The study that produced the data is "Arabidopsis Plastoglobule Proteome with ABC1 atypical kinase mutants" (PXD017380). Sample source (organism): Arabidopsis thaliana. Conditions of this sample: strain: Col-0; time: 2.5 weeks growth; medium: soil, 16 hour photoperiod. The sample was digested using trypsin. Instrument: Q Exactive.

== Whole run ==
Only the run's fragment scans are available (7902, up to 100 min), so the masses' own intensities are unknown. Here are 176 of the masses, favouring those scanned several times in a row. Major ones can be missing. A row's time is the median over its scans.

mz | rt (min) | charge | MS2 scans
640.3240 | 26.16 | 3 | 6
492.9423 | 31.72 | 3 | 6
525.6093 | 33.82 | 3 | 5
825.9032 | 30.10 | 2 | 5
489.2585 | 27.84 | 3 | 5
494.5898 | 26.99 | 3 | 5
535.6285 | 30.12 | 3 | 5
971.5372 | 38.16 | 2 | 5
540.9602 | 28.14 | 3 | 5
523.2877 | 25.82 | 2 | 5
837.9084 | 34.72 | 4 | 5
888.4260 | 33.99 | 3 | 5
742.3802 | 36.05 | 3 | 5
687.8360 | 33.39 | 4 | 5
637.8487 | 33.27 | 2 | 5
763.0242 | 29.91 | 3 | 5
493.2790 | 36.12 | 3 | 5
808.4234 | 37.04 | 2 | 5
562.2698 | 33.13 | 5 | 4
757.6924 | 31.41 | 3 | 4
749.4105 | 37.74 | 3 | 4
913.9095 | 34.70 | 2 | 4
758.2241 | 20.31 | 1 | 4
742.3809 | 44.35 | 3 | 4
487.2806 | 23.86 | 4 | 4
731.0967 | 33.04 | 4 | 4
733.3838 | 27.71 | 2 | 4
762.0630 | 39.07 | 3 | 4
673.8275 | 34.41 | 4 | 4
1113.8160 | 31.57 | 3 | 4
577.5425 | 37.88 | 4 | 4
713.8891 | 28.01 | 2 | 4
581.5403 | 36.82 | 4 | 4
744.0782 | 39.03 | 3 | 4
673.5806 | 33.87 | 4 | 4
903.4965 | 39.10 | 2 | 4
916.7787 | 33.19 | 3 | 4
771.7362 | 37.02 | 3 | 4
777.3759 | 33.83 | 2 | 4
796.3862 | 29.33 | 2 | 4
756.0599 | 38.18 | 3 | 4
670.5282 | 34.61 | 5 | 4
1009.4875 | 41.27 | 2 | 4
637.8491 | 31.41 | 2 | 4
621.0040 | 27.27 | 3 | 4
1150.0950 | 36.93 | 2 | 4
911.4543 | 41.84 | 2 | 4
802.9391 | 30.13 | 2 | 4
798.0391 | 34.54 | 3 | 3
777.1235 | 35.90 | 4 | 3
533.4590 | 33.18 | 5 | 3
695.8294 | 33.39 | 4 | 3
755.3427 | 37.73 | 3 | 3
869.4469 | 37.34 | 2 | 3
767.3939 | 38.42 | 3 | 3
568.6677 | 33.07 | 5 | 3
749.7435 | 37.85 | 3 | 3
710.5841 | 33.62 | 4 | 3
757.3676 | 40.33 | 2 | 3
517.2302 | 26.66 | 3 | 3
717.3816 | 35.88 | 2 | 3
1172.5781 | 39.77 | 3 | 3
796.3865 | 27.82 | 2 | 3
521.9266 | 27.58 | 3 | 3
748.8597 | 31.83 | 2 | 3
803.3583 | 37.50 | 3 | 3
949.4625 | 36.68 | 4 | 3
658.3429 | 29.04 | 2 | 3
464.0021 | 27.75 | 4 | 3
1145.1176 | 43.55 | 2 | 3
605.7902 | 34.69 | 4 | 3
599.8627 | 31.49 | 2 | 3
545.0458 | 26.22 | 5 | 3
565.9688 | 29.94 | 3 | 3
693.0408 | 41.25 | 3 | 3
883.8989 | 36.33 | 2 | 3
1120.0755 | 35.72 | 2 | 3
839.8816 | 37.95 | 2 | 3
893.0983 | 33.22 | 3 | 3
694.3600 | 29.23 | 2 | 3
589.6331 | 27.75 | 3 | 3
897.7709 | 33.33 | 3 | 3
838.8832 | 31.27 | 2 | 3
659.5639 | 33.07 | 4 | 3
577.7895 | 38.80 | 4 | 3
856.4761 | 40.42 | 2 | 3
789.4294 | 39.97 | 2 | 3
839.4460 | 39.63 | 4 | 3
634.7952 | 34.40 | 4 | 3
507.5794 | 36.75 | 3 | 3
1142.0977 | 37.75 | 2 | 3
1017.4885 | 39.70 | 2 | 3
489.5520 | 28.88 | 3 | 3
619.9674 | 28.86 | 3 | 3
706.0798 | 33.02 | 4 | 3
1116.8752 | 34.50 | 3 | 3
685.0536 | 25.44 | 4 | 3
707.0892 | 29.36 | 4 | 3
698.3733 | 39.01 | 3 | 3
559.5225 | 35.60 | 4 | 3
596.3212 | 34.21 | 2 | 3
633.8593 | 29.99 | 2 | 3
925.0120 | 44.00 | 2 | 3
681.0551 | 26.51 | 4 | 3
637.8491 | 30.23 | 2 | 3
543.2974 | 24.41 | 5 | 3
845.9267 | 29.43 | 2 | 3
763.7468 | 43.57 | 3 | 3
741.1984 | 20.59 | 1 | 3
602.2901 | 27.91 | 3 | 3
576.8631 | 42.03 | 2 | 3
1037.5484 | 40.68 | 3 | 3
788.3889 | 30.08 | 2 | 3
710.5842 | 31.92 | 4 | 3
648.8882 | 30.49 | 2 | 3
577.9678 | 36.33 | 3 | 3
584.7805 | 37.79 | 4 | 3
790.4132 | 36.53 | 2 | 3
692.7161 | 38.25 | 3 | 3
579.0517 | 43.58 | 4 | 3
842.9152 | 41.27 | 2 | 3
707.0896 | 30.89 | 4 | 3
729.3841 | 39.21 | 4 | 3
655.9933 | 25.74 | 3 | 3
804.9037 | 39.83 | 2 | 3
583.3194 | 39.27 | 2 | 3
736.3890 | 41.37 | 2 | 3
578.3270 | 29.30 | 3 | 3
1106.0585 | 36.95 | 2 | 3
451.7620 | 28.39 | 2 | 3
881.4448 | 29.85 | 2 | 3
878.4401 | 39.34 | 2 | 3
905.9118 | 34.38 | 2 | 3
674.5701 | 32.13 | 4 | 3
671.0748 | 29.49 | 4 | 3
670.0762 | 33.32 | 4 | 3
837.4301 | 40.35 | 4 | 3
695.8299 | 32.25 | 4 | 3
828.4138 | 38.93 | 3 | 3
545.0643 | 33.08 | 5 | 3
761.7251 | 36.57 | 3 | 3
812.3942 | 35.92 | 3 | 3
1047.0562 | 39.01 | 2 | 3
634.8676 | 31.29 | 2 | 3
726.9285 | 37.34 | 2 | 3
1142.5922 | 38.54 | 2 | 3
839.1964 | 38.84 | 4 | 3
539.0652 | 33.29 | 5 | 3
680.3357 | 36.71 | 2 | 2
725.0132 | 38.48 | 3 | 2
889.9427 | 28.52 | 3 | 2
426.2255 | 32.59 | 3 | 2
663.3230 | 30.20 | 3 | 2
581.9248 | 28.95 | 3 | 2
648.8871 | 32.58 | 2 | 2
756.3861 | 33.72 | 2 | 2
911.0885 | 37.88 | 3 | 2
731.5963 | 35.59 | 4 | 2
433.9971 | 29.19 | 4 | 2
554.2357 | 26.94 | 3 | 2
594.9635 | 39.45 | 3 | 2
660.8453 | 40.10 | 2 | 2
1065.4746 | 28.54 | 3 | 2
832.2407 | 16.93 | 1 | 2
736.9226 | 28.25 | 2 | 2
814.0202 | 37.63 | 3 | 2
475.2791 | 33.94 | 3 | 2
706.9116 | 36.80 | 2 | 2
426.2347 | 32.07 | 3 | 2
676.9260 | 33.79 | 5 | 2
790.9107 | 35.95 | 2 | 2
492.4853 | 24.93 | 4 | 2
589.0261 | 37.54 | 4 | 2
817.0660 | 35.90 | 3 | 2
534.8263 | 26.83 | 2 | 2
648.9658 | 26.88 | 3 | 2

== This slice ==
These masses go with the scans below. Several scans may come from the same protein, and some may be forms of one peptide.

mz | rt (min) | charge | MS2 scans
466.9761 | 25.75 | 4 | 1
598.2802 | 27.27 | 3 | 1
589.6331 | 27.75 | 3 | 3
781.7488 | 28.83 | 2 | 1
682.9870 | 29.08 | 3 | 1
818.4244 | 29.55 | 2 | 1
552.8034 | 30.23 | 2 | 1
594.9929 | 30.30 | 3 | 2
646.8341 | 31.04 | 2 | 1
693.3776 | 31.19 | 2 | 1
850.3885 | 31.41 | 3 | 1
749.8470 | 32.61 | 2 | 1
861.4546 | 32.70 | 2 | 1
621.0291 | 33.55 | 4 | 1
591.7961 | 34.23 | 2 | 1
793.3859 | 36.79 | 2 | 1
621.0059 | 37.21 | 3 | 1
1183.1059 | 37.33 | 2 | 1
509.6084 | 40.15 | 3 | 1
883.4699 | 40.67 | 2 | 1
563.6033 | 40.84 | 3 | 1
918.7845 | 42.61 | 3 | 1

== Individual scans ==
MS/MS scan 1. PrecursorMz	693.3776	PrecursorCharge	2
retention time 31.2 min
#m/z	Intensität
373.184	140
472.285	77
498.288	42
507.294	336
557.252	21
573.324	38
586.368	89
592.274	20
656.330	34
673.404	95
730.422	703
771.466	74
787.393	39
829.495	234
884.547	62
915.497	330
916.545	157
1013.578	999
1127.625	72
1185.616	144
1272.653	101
Ranking:
  LSGDPSVGSGVAALR (0.99)
From: Ribonuclease J (RNJ, Q84W56)
Annotated peaks:
mz,ion
498.288,y11-H2O²⁺
507.294,y11²⁺
557.252,b6
586.368,y6
656.330,b7
673.404,y7
730.422,y8
829.495,y9
1013.578,y11
1185.616,y13
1272.653,y14

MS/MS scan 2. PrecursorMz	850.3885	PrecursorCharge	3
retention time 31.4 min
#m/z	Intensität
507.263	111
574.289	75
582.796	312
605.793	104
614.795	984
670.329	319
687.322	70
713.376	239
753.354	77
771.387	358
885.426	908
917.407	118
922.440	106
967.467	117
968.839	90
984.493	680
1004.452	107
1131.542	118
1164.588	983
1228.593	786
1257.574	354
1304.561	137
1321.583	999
Ranking:
  IYEAHVGM[Oxidation]SSTEPM[Oxidation]VNTYANFR (0.90)
From: 1,4-alpha-glucan-branching enzyme 2-2, chloroplastic/amyloplastic (SBE2.2, Q9LZS3)
Annotated peaks:
mz,ion
507.263,y4
582.796,y10-CH4SO²⁺
605.793,y10-H2O²⁺
614.795,y10²⁺
670.329,y5
753.354,y6-H2O
771.387,y6
885.426,y7
917.407,b8
967.467,y8-NH3
984.493,y8
1004.452,b9
1131.542,y9
1164.588,y10-CH4SO
1228.593,y10
1257.574,b12-CH4SO
1321.583,b12

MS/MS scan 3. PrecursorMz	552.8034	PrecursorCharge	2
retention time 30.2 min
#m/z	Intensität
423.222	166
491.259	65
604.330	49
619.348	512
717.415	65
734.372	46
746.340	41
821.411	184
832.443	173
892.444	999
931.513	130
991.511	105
Ranking:
  LVASDPVFEK (0.99)
From: Peroxisomal acyl-coenzyme A oxidase 1 (ACX1, O65202)
Annotated peaks:
mz,ion
423.222,y3
619.348,y5
734.372,y6
821.411,y7
892.444,y8
991.511,y9

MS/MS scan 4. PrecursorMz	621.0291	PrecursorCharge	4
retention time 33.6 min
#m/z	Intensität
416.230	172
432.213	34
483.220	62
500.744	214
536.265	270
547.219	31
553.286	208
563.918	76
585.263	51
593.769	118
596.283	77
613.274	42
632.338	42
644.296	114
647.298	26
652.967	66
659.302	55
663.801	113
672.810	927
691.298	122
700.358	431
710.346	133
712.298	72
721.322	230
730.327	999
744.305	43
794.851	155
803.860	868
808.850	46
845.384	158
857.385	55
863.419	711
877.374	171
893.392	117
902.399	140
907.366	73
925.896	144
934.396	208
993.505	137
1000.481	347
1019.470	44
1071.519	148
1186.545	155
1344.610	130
Ranking:
  NTLDGLNM[Oxidation]FDGTDAHYFHSGPR (0.99)
From: 1,4-alpha-glucan-branching enzyme 2-2, chloroplastic/amyloplastic (SBE2.2, Q9LZS3)
Annotated peaks:
mz,ion
416.230,y4
432.213,y7²⁺
483.220,b5-H2O
500.744,y8²⁺
536.265,y9²⁺
553.286,y5
585.263,y15³⁺
593.769,y10²⁺
644.296,y11²⁺
663.801,y12-H2O²⁺
672.810,y12²⁺
700.358,y6
710.346,b7-H2O
721.322,y13-H2O²⁺
730.327,y13²⁺
794.851,y14-H2O²⁺
803.860,y14²⁺
845.384,y15-CH4SO²⁺
857.385,b8-H2O
863.419,y7
877.374,y15²⁺
902.399,y16-CH4SO²⁺
925.896,y16-NH3²⁺
934.396,y16²⁺
1000.481,y8
1071.519,y9
1186.545,y10
1344.610,y12

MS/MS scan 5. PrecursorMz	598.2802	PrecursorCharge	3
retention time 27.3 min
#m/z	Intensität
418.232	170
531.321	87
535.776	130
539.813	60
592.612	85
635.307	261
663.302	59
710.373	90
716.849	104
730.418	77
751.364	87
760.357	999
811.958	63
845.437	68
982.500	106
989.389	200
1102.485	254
Ranking:
  C[Carbamidomethyl]ISYAESHDQALVGDK (0.99)
From: 1,4-alpha-glucan-branching enzyme 2-2, chloroplastic/amyloplastic (SBE2.2, Q9LZS3)
Annotated peaks:
mz,ion
418.232,y4
531.321,y5
592.612,p-NH3³⁺
635.307,y12²⁺
716.849,y13²⁺
730.418,y7
751.364,y14-H2O²⁺
760.357,y14²⁺
845.437,y8
982.500,y9

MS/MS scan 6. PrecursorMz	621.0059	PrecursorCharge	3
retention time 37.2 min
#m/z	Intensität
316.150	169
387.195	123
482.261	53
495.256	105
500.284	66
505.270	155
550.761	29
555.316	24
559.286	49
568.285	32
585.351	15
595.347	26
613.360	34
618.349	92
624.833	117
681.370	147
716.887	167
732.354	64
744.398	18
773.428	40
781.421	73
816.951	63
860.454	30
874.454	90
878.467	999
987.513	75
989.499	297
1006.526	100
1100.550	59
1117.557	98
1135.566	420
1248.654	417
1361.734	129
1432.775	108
Ranking:
  LDSLALLEQPYIKDDK (0.99)
From: Polyprotein of EF-Ts, chloroplastic (PETs, Q9SZD6)
Annotated peaks:
mz,ion
316.150,b3
482.261,b5-H2O
495.256,y8-NH3²⁺
505.270,y4
559.286,y9-H2O²⁺
568.285,y9²⁺
595.347,b6-H2O
613.360,b6
618.349,y5
624.833,y10²⁺
681.370,y11²⁺
716.887,y12²⁺
773.428,y13²⁺
781.421,y6
816.951,y14²⁺
860.454,y7-H2O
874.454,y15²⁺
878.467,y7
989.499,y8-NH3
1006.526,y8
1117.557,y9-H2O
1135.566,y9
1248.654,y10
1361.734,y11
1432.775,y12

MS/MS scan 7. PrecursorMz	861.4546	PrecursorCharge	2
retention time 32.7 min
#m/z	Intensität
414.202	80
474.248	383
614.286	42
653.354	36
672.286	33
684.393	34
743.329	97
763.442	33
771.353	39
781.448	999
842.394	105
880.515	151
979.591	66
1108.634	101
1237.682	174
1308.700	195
Ranking:
  AAAAEAEEVVPPIPETK (0.99)
From: Polyprotein of EF-Ts, chloroplastic (PETs, Q9SZD6)
Annotated peaks:
mz,ion
414.202,b5
474.248,y4
614.286,b7
684.393,y6
743.329,b8
763.442,y7-H2O
781.448,y7
842.394,b9
880.515,y8
979.591,y9
1108.634,y10
1237.682,y11
1308.700,y12

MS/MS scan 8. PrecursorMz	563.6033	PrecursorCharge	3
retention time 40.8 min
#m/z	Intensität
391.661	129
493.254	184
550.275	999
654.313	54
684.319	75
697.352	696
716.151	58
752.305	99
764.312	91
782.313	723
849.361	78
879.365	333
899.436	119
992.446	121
Ranking:
  IVLDSDDPLFGGFNR, carrying an aluminium ion in place of three protons (+23.958 Da) at an undetermined site (0.40)
From: 1,4-alpha-glucan-branching enzyme 2-2, chloroplastic/amyloplastic (SBE2.2, Q9LZS3), if the peptide is right
Annotated peaks:
mz,ion
493.254,y4
550.275,y5
697.352,y6
764.312,b7-H2O
782.313,b7
879.365,b8
992.446,b9

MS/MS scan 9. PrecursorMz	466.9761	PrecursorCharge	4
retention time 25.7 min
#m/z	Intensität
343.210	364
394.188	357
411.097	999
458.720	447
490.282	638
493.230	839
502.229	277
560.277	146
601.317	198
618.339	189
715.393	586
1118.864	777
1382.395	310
Ranking:
  HVGHQIDESM[Oxidation]PQFPAR (0.90)
From: Pentatricopeptide repeat-containing protein MRL1, chloroplastic (MRL1, Q0WLC6)
Annotated peaks:
mz,ion
343.210,y3
458.720,b8²⁺
490.282,y4
493.230,b9-H2O²⁺
502.229,b9²⁺
601.317,y5-NH3
618.339,y5
715.393,y6

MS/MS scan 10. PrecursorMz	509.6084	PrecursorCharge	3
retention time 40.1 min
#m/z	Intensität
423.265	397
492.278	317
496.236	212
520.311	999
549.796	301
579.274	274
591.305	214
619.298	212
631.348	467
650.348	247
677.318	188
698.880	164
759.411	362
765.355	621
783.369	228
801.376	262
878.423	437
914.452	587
Ranking:
  LDSLALLEQPYIK with an aluminium ion in place of three protons (+23.958 Da); the site is not settled (0.40)
From: Polyprotein of EF-Ts, chloroplastic (PETs, Q9SZD6), if the peptide is right
Annotated peaks:
mz,ion
423.265,y3
520.311,y4
549.796,y9²⁺
631.348,y5-NH3
783.369,y6-H2O
801.376,y6
914.452,y7

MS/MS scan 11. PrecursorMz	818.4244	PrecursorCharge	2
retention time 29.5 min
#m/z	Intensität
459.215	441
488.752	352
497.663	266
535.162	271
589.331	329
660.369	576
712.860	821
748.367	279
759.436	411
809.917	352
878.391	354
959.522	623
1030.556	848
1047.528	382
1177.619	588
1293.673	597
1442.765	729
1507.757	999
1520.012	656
Ranking:
  KSQDFAAEVAAQTAAK (0.99)
From: Polyprotein of EF-Ts, chloroplastic (PETs, Q9SZD6)
Annotated peaks:
mz,ion
459.215,b4
589.331,y6
660.369,y7
748.367,b7
759.436,y8
809.917,p-NH3²⁺
959.522,y10
1030.556,y11
1047.528,b10
1177.619,y12
1507.757,y15

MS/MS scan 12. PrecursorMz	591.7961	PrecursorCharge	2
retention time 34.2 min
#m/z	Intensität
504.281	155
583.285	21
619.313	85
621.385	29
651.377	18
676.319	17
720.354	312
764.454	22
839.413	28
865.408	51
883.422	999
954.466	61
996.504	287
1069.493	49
Ranking:
  WLYTDVTER (0.99)
From: Peroxisomal acyl-coenzyme A oxidase 1 (ACX1, O65202)
Annotated peaks:
mz,ion
504.281,y4
583.285,p-NH3²⁺
619.313,y5
720.354,y6
865.408,y7-H2O
883.422,y7
996.504,y8

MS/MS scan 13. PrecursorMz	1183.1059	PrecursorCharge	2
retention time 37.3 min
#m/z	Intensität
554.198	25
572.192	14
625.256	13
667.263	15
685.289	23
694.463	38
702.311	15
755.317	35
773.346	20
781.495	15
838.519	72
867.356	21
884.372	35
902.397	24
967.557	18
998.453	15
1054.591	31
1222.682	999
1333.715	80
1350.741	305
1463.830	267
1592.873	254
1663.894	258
Ranking:
  VC[Carbamidomethyl]ADVDIEIGNFIRVYAPWK (0.60)
From: glutathione transferase (AN1_LOCUS332, A0A654E695), if the peptide is right
Annotated peaks:
mz,ion
773.346,b7
884.372,b8-H2O
902.397,b8
1333.715,y11-NH3
1350.741,y11
1463.830,y12
1592.873,y13

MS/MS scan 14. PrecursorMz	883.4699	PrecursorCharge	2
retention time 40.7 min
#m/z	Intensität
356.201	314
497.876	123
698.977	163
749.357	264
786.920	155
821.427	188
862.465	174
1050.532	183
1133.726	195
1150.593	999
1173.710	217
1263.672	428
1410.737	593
Ranking:
  NQIFITVENFGLNTR (0.90)
From: NAD(P)H-quinone oxidoreductase subunit 5, chloroplastic (ndhF, P56752)
Annotated peaks:
mz,ion
821.427,y7
1150.593,y10
1263.672,y11
1410.737,y12

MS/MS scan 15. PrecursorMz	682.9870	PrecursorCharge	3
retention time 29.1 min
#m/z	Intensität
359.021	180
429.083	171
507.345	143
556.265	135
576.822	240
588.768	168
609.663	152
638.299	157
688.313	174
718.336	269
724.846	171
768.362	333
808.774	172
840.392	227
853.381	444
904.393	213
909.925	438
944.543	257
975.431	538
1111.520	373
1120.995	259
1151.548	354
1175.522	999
Ranking:
  VELGDGTTVAEAADSHTM[Oxidation]AR (0.90)
From: Pyrophosphate--fructose 6-phosphate 1-phosphotransferase subunit alpha 1 (PFP-ALPHA1, Q9SYP2)
Annotated peaks:
mz,ion
688.313,y13²⁺
718.336,y6
768.362,b16-H2O²⁺
853.381,y17²⁺
904.393,y8
909.925,y18²⁺
975.431,y9
1111.520,y11-CH4SO
1175.522,y11

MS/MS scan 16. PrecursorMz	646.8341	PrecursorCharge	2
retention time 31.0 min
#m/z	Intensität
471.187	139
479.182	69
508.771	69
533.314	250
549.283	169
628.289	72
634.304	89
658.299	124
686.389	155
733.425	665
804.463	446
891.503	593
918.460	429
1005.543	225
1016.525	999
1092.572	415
Ranking:
  EASNSASLC[Carbamidomethyl]ILK (0.99)
From: Protease Do-like 2, chloroplastic (DEGP2, O82261)
Annotated peaks:
mz,ion
471.187,b5-H2O
533.314,y4
733.425,y6
804.463,y7
891.503,y8
1005.543,y9
1092.572,y10

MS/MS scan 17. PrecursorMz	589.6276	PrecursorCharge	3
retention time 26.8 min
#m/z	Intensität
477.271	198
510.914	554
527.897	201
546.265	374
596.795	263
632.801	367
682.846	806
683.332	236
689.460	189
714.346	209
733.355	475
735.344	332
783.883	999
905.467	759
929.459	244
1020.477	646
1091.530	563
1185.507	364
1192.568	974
Ranking:
  SLTTTATADAIEEC[Carbamidomethyl]RK (0.90)
From: a variant or close relative of Peroxisomal acyl-coenzyme A oxidase 1 (ACX1, O65202)
Annotated peaks:
mz,ion
546.265,y9²⁺
596.795,y10²⁺
682.846,y12²⁺
733.355,y13²⁺
783.883,y14²⁺
905.467,y7
1020.477,y8
1091.530,y9
1192.568,y10

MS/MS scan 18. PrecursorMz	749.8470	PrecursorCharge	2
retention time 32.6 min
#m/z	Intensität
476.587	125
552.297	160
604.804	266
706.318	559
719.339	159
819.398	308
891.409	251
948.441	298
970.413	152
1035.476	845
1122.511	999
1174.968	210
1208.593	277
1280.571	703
Ranking: no reliable match

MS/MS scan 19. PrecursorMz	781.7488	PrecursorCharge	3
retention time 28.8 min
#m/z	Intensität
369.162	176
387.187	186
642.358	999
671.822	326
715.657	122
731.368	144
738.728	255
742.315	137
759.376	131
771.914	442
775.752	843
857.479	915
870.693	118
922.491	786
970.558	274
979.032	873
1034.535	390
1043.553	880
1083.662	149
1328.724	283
Ranking:
  EKEIEMQKEDLLSKPEQIR (0.90)
From: Polyprotein of EF-Ts, chloroplastic (PETs, Q9SZD6)
Annotated peaks:
mz,ion
387.187,b3
642.358,y5
775.752,p-H2O³⁺
857.479,y7
922.491,y15²⁺
970.558,y8
979.032,y16²⁺
1034.535,y17-H2O²⁺
1043.553,y17²⁺
1083.662,y9

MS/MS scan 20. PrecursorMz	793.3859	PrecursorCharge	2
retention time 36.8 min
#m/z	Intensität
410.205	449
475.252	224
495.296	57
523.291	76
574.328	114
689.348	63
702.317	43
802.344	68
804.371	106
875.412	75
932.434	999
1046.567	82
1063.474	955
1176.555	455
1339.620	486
Ranking:
  FVYLMGADDVNVDK (0.99)
From: NADH dehydrogenase [ubiquinone] iron-sulfur protein 1, mitochondrial (EMB1467, Q9FGI6)
Annotated peaks:
mz,ion
410.205,b3
475.252,y4
495.296,a4
523.291,b4
689.348,y6
804.371,y7
875.412,y8
932.434,y9
1063.474,y10
1176.555,y11
1339.620,y12

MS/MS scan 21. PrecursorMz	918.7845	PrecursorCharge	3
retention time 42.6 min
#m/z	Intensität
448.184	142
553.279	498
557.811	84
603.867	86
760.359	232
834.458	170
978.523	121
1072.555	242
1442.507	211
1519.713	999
Ranking:
  NEFGVWEIFLPNNTDGSPAIPHGSR (0.60)
From: 1,4-alpha-glucan-branching enzyme 2-2, chloroplastic/amyloplastic (SBE2.2, Q9LZS3), if the peptide is right
Annotated peaks:
mz,ion
448.184,b4
553.279,y5
760.359,y15²⁺
834.458,y8
978.523,y10
1519.713,y15

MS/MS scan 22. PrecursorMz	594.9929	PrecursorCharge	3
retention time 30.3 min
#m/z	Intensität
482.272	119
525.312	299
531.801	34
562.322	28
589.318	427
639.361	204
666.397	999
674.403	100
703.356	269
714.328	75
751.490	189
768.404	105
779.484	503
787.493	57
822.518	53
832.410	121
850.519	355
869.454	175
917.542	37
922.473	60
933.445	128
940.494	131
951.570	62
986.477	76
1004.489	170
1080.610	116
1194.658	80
Ranking:
  RPEVIAIATENPM[Oxidation]AVR (0.90)
From: Ribonuclease J (RNJ, Q84W56)
Annotated peaks:
mz,ion
482.272,b4
531.801,b10-H2O²⁺
589.318,y5
639.361,y6-CH4SO
666.397,b6
703.356,y6
751.490,a7
768.404,y7-CH4SO
779.484,b7
832.410,y7
850.519,b8
869.454,y8-CH4SO
933.445,y8
940.494,y9-CH4SO
951.570,b9
986.477,y9-H2O
1004.489,y9
1080.610,b10
1194.658,b11

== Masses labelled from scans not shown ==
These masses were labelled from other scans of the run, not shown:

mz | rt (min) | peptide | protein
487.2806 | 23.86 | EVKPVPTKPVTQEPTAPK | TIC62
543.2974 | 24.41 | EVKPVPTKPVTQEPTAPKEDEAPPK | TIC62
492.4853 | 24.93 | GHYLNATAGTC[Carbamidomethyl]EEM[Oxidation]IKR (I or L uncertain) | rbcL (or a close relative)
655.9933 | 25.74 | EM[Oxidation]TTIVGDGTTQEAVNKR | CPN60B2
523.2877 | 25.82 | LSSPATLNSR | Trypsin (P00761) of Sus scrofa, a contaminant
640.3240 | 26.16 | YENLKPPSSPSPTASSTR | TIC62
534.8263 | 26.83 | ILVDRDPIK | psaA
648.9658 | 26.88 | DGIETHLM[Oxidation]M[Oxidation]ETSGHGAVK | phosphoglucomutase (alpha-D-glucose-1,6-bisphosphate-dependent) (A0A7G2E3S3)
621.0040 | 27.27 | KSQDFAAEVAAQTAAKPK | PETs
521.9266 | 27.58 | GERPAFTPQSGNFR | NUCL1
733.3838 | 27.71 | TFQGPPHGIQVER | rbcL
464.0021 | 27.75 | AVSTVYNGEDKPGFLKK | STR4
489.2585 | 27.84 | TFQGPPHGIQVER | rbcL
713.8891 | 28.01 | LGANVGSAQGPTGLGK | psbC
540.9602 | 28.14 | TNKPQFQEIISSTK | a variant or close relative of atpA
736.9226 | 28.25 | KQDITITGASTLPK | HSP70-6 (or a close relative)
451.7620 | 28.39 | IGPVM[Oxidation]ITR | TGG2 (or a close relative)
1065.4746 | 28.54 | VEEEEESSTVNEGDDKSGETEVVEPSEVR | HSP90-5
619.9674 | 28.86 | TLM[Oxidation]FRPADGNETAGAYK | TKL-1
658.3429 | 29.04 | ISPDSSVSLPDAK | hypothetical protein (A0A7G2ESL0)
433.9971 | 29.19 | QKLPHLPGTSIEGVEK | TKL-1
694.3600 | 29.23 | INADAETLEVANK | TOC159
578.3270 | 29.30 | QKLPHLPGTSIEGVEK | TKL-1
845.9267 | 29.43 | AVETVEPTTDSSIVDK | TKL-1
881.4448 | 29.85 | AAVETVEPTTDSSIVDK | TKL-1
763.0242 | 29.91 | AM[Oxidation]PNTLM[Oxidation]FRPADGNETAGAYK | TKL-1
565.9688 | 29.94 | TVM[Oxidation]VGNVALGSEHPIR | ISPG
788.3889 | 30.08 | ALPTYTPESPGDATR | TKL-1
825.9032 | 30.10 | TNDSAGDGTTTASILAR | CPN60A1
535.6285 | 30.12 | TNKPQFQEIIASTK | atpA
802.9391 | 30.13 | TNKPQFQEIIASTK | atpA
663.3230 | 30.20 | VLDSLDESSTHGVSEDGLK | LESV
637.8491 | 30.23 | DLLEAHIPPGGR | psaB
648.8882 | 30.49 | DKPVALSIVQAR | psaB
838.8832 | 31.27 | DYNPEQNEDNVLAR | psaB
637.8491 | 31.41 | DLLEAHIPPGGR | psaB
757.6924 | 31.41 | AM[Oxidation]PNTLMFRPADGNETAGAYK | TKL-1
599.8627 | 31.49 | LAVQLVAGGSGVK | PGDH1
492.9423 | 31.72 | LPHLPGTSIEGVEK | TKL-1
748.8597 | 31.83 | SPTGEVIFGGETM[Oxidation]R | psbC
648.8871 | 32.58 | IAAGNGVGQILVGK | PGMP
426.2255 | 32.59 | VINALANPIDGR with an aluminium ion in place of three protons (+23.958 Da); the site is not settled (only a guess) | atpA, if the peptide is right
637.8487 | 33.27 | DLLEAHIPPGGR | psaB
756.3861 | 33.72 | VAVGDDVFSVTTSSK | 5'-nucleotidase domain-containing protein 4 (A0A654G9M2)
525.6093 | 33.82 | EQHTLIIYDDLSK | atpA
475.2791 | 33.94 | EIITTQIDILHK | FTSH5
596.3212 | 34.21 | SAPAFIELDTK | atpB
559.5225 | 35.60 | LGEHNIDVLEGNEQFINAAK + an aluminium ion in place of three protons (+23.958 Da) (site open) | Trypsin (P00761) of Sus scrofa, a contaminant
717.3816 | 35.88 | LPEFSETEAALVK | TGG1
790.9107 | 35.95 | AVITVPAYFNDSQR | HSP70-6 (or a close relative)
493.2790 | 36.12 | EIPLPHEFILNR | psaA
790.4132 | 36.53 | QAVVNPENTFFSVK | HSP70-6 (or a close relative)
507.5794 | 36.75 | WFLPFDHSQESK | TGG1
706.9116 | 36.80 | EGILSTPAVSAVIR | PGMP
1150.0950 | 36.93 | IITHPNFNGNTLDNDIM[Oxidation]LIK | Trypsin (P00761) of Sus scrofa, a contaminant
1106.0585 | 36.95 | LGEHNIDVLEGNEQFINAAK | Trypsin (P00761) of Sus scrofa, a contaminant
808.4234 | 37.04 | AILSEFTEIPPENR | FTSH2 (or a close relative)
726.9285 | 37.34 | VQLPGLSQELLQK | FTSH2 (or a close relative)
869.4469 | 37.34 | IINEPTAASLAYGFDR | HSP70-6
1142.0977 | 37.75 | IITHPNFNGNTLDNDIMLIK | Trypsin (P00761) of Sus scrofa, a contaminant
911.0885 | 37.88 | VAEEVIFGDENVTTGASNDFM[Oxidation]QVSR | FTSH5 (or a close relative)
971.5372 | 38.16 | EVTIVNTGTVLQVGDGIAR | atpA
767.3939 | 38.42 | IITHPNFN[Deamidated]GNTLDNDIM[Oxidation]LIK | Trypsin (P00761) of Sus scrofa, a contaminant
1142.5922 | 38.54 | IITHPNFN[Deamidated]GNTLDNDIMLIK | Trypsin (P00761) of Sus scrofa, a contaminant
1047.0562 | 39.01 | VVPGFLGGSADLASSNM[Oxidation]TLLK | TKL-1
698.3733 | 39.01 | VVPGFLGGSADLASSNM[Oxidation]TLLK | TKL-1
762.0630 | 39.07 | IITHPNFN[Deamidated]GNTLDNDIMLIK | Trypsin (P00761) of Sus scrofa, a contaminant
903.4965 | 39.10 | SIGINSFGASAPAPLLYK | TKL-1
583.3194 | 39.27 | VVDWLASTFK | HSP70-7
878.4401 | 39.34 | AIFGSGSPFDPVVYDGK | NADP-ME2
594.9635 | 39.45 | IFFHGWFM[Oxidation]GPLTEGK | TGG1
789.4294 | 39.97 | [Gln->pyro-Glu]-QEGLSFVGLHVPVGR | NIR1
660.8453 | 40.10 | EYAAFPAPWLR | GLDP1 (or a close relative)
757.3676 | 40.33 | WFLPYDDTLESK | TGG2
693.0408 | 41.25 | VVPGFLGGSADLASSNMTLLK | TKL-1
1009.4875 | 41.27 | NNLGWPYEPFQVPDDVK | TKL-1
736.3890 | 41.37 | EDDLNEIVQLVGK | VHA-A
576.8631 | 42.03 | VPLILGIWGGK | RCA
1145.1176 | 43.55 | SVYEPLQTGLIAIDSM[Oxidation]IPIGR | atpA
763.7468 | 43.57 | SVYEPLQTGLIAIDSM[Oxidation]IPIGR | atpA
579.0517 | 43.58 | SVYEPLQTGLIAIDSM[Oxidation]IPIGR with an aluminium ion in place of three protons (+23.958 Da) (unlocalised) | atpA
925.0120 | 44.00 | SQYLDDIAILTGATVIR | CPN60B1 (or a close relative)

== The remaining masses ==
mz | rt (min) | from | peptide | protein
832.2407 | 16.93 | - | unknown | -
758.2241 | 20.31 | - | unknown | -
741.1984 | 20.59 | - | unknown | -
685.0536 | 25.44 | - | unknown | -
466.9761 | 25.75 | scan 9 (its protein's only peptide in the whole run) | HVGHQIDESM[Oxidation]PQFPAR | MRL1 (rests on one peptide)
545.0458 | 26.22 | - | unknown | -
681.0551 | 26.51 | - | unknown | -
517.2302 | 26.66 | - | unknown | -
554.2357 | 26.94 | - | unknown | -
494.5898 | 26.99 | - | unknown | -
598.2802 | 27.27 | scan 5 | C[Carbamidomethyl]ISYAESHDQALVGDK | SBE2.2
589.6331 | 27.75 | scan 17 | SLTTTATADAIEEC[Carbamidomethyl]RK | a variant or close relative of ACX1
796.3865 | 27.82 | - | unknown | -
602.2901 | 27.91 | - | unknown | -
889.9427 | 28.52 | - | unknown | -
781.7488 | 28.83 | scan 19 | EKEIEMQKEDLLSKPEQIR | PETs
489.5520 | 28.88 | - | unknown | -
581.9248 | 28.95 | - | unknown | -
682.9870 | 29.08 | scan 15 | VELGDGTTVAEAADSHTM[Oxidation]AR | PFP-ALPHA1
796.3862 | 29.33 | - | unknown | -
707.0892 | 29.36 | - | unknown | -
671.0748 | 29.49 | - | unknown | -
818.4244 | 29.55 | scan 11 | KSQDFAAEVAAQTAAK | PETs
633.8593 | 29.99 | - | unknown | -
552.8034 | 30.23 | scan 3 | LVASDPVFEK | ACX1
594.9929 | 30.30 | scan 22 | RPEVIAIATENPM[Oxidation]AVR | RNJ
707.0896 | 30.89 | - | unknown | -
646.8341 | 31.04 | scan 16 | EASNSASLC[Carbamidomethyl]ILK | DEGP2
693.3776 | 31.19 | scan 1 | LSGDPSVGSGVAALR | RNJ
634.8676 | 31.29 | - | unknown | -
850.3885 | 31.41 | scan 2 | IYEAHVGM[Oxidation]SSTEPM[Oxidation]VNTYANFR | SBE2.2
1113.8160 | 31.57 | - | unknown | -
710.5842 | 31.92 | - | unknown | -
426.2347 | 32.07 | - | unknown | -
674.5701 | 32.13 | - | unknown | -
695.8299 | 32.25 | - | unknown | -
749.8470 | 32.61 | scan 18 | unknown | -
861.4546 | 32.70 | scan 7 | AAAAEAEEVVPPIPETK | PETs
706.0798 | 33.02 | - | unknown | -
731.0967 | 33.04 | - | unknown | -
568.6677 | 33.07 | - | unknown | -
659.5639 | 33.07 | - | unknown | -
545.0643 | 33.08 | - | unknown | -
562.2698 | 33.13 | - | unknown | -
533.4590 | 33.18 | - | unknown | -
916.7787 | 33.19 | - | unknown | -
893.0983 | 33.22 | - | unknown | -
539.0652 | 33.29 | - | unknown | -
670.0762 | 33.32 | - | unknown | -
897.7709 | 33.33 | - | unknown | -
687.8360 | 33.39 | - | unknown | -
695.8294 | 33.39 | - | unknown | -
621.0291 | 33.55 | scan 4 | NTLDGLNM[Oxidation]FDGTDAHYFHSGPR | SBE2.2
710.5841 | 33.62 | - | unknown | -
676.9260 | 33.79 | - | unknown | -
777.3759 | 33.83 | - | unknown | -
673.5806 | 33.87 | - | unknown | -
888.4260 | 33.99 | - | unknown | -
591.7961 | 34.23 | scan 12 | WLYTDVTER | ACX1
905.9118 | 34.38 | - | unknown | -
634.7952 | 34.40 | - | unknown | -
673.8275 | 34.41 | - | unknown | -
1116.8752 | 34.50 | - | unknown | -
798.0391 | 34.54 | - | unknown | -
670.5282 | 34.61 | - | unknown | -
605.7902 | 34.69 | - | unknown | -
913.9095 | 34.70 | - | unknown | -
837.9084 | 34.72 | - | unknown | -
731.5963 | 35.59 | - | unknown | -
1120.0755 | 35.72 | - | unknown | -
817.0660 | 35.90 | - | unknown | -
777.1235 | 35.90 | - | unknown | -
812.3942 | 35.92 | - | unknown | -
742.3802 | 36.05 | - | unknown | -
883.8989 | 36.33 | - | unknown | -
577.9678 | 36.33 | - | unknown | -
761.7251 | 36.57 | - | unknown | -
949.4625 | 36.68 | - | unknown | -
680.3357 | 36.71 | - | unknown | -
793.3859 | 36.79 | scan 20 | FVYLMGADDVNVDK | EMB1467
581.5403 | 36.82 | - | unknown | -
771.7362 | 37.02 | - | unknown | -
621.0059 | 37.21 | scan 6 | LDSLALLEQPYIKDDK | PETs
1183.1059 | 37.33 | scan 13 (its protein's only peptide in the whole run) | VC[Carbamidomethyl]ADVDIEIGNFIRVYAPWK (uncertain) | glutathione transferase (A0A654E695), if the peptide is right (rests on one peptide)
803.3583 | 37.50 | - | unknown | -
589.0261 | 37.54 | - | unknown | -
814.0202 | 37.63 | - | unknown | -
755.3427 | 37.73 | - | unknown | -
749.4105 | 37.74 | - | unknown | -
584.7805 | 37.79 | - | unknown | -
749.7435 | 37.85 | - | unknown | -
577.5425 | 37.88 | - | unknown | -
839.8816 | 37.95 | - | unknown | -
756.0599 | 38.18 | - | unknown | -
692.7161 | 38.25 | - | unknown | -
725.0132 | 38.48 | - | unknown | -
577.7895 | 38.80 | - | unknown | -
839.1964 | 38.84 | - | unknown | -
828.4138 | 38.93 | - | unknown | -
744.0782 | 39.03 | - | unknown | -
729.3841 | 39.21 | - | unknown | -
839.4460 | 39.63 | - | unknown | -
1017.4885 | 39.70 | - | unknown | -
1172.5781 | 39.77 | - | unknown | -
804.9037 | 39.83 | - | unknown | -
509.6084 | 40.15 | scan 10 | LDSLALLEQPYIK + an aluminium ion in place of three protons (+23.958 Da) (site open) (only a guess) | PETs, if the peptide is right
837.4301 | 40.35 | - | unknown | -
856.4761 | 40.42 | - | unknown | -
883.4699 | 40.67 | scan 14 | NQIFITVENFGLNTR | ndhF
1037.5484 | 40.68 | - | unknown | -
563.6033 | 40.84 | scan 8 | IVLDSDDPLFGGFNR and an aluminium ion in place of three protons (+23.958 Da), position not fixed by the fragments (only a guess) | SBE2.2, if the peptide is right
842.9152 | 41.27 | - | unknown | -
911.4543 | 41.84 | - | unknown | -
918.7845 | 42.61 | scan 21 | NEFGVWEIFLPNNTDGSPAIPHGSR (uncertain) | SBE2.2, if the peptide is right
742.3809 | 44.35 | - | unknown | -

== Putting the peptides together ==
- Scans 1 and 22: 2 peptides of Ribonuclease J (RNJ, Q84W56). These scans cover residues 655-670 and 678-692 of its 911 residues.
- Scans 2, 4 and 5: 3 peptides of 1,4-alpha-glucan-branching enzyme 2-2, chloroplastic/amyloplastic (SBE2.2, Q9LZS3). These scans cover residues 293-314, 389-410 and 566-581 of its 805 residues. Scans 8 and 21 may belong here too.
- Scans 3, 12 and 17: 3 peptides of Peroxisomal acyl-coenzyme A oxidase 1 (ACX1, O65202) or of its close relatives.
- Scans 6, 7, 11 and 19: 4 peptides of Polyprotein of EF-Ts, chloroplastic (PETs, Q9SZD6). These scans cover residues 432-448, 638-656, 668-683 and 718-733 of its 953 residues. Scan 10 may belong here too.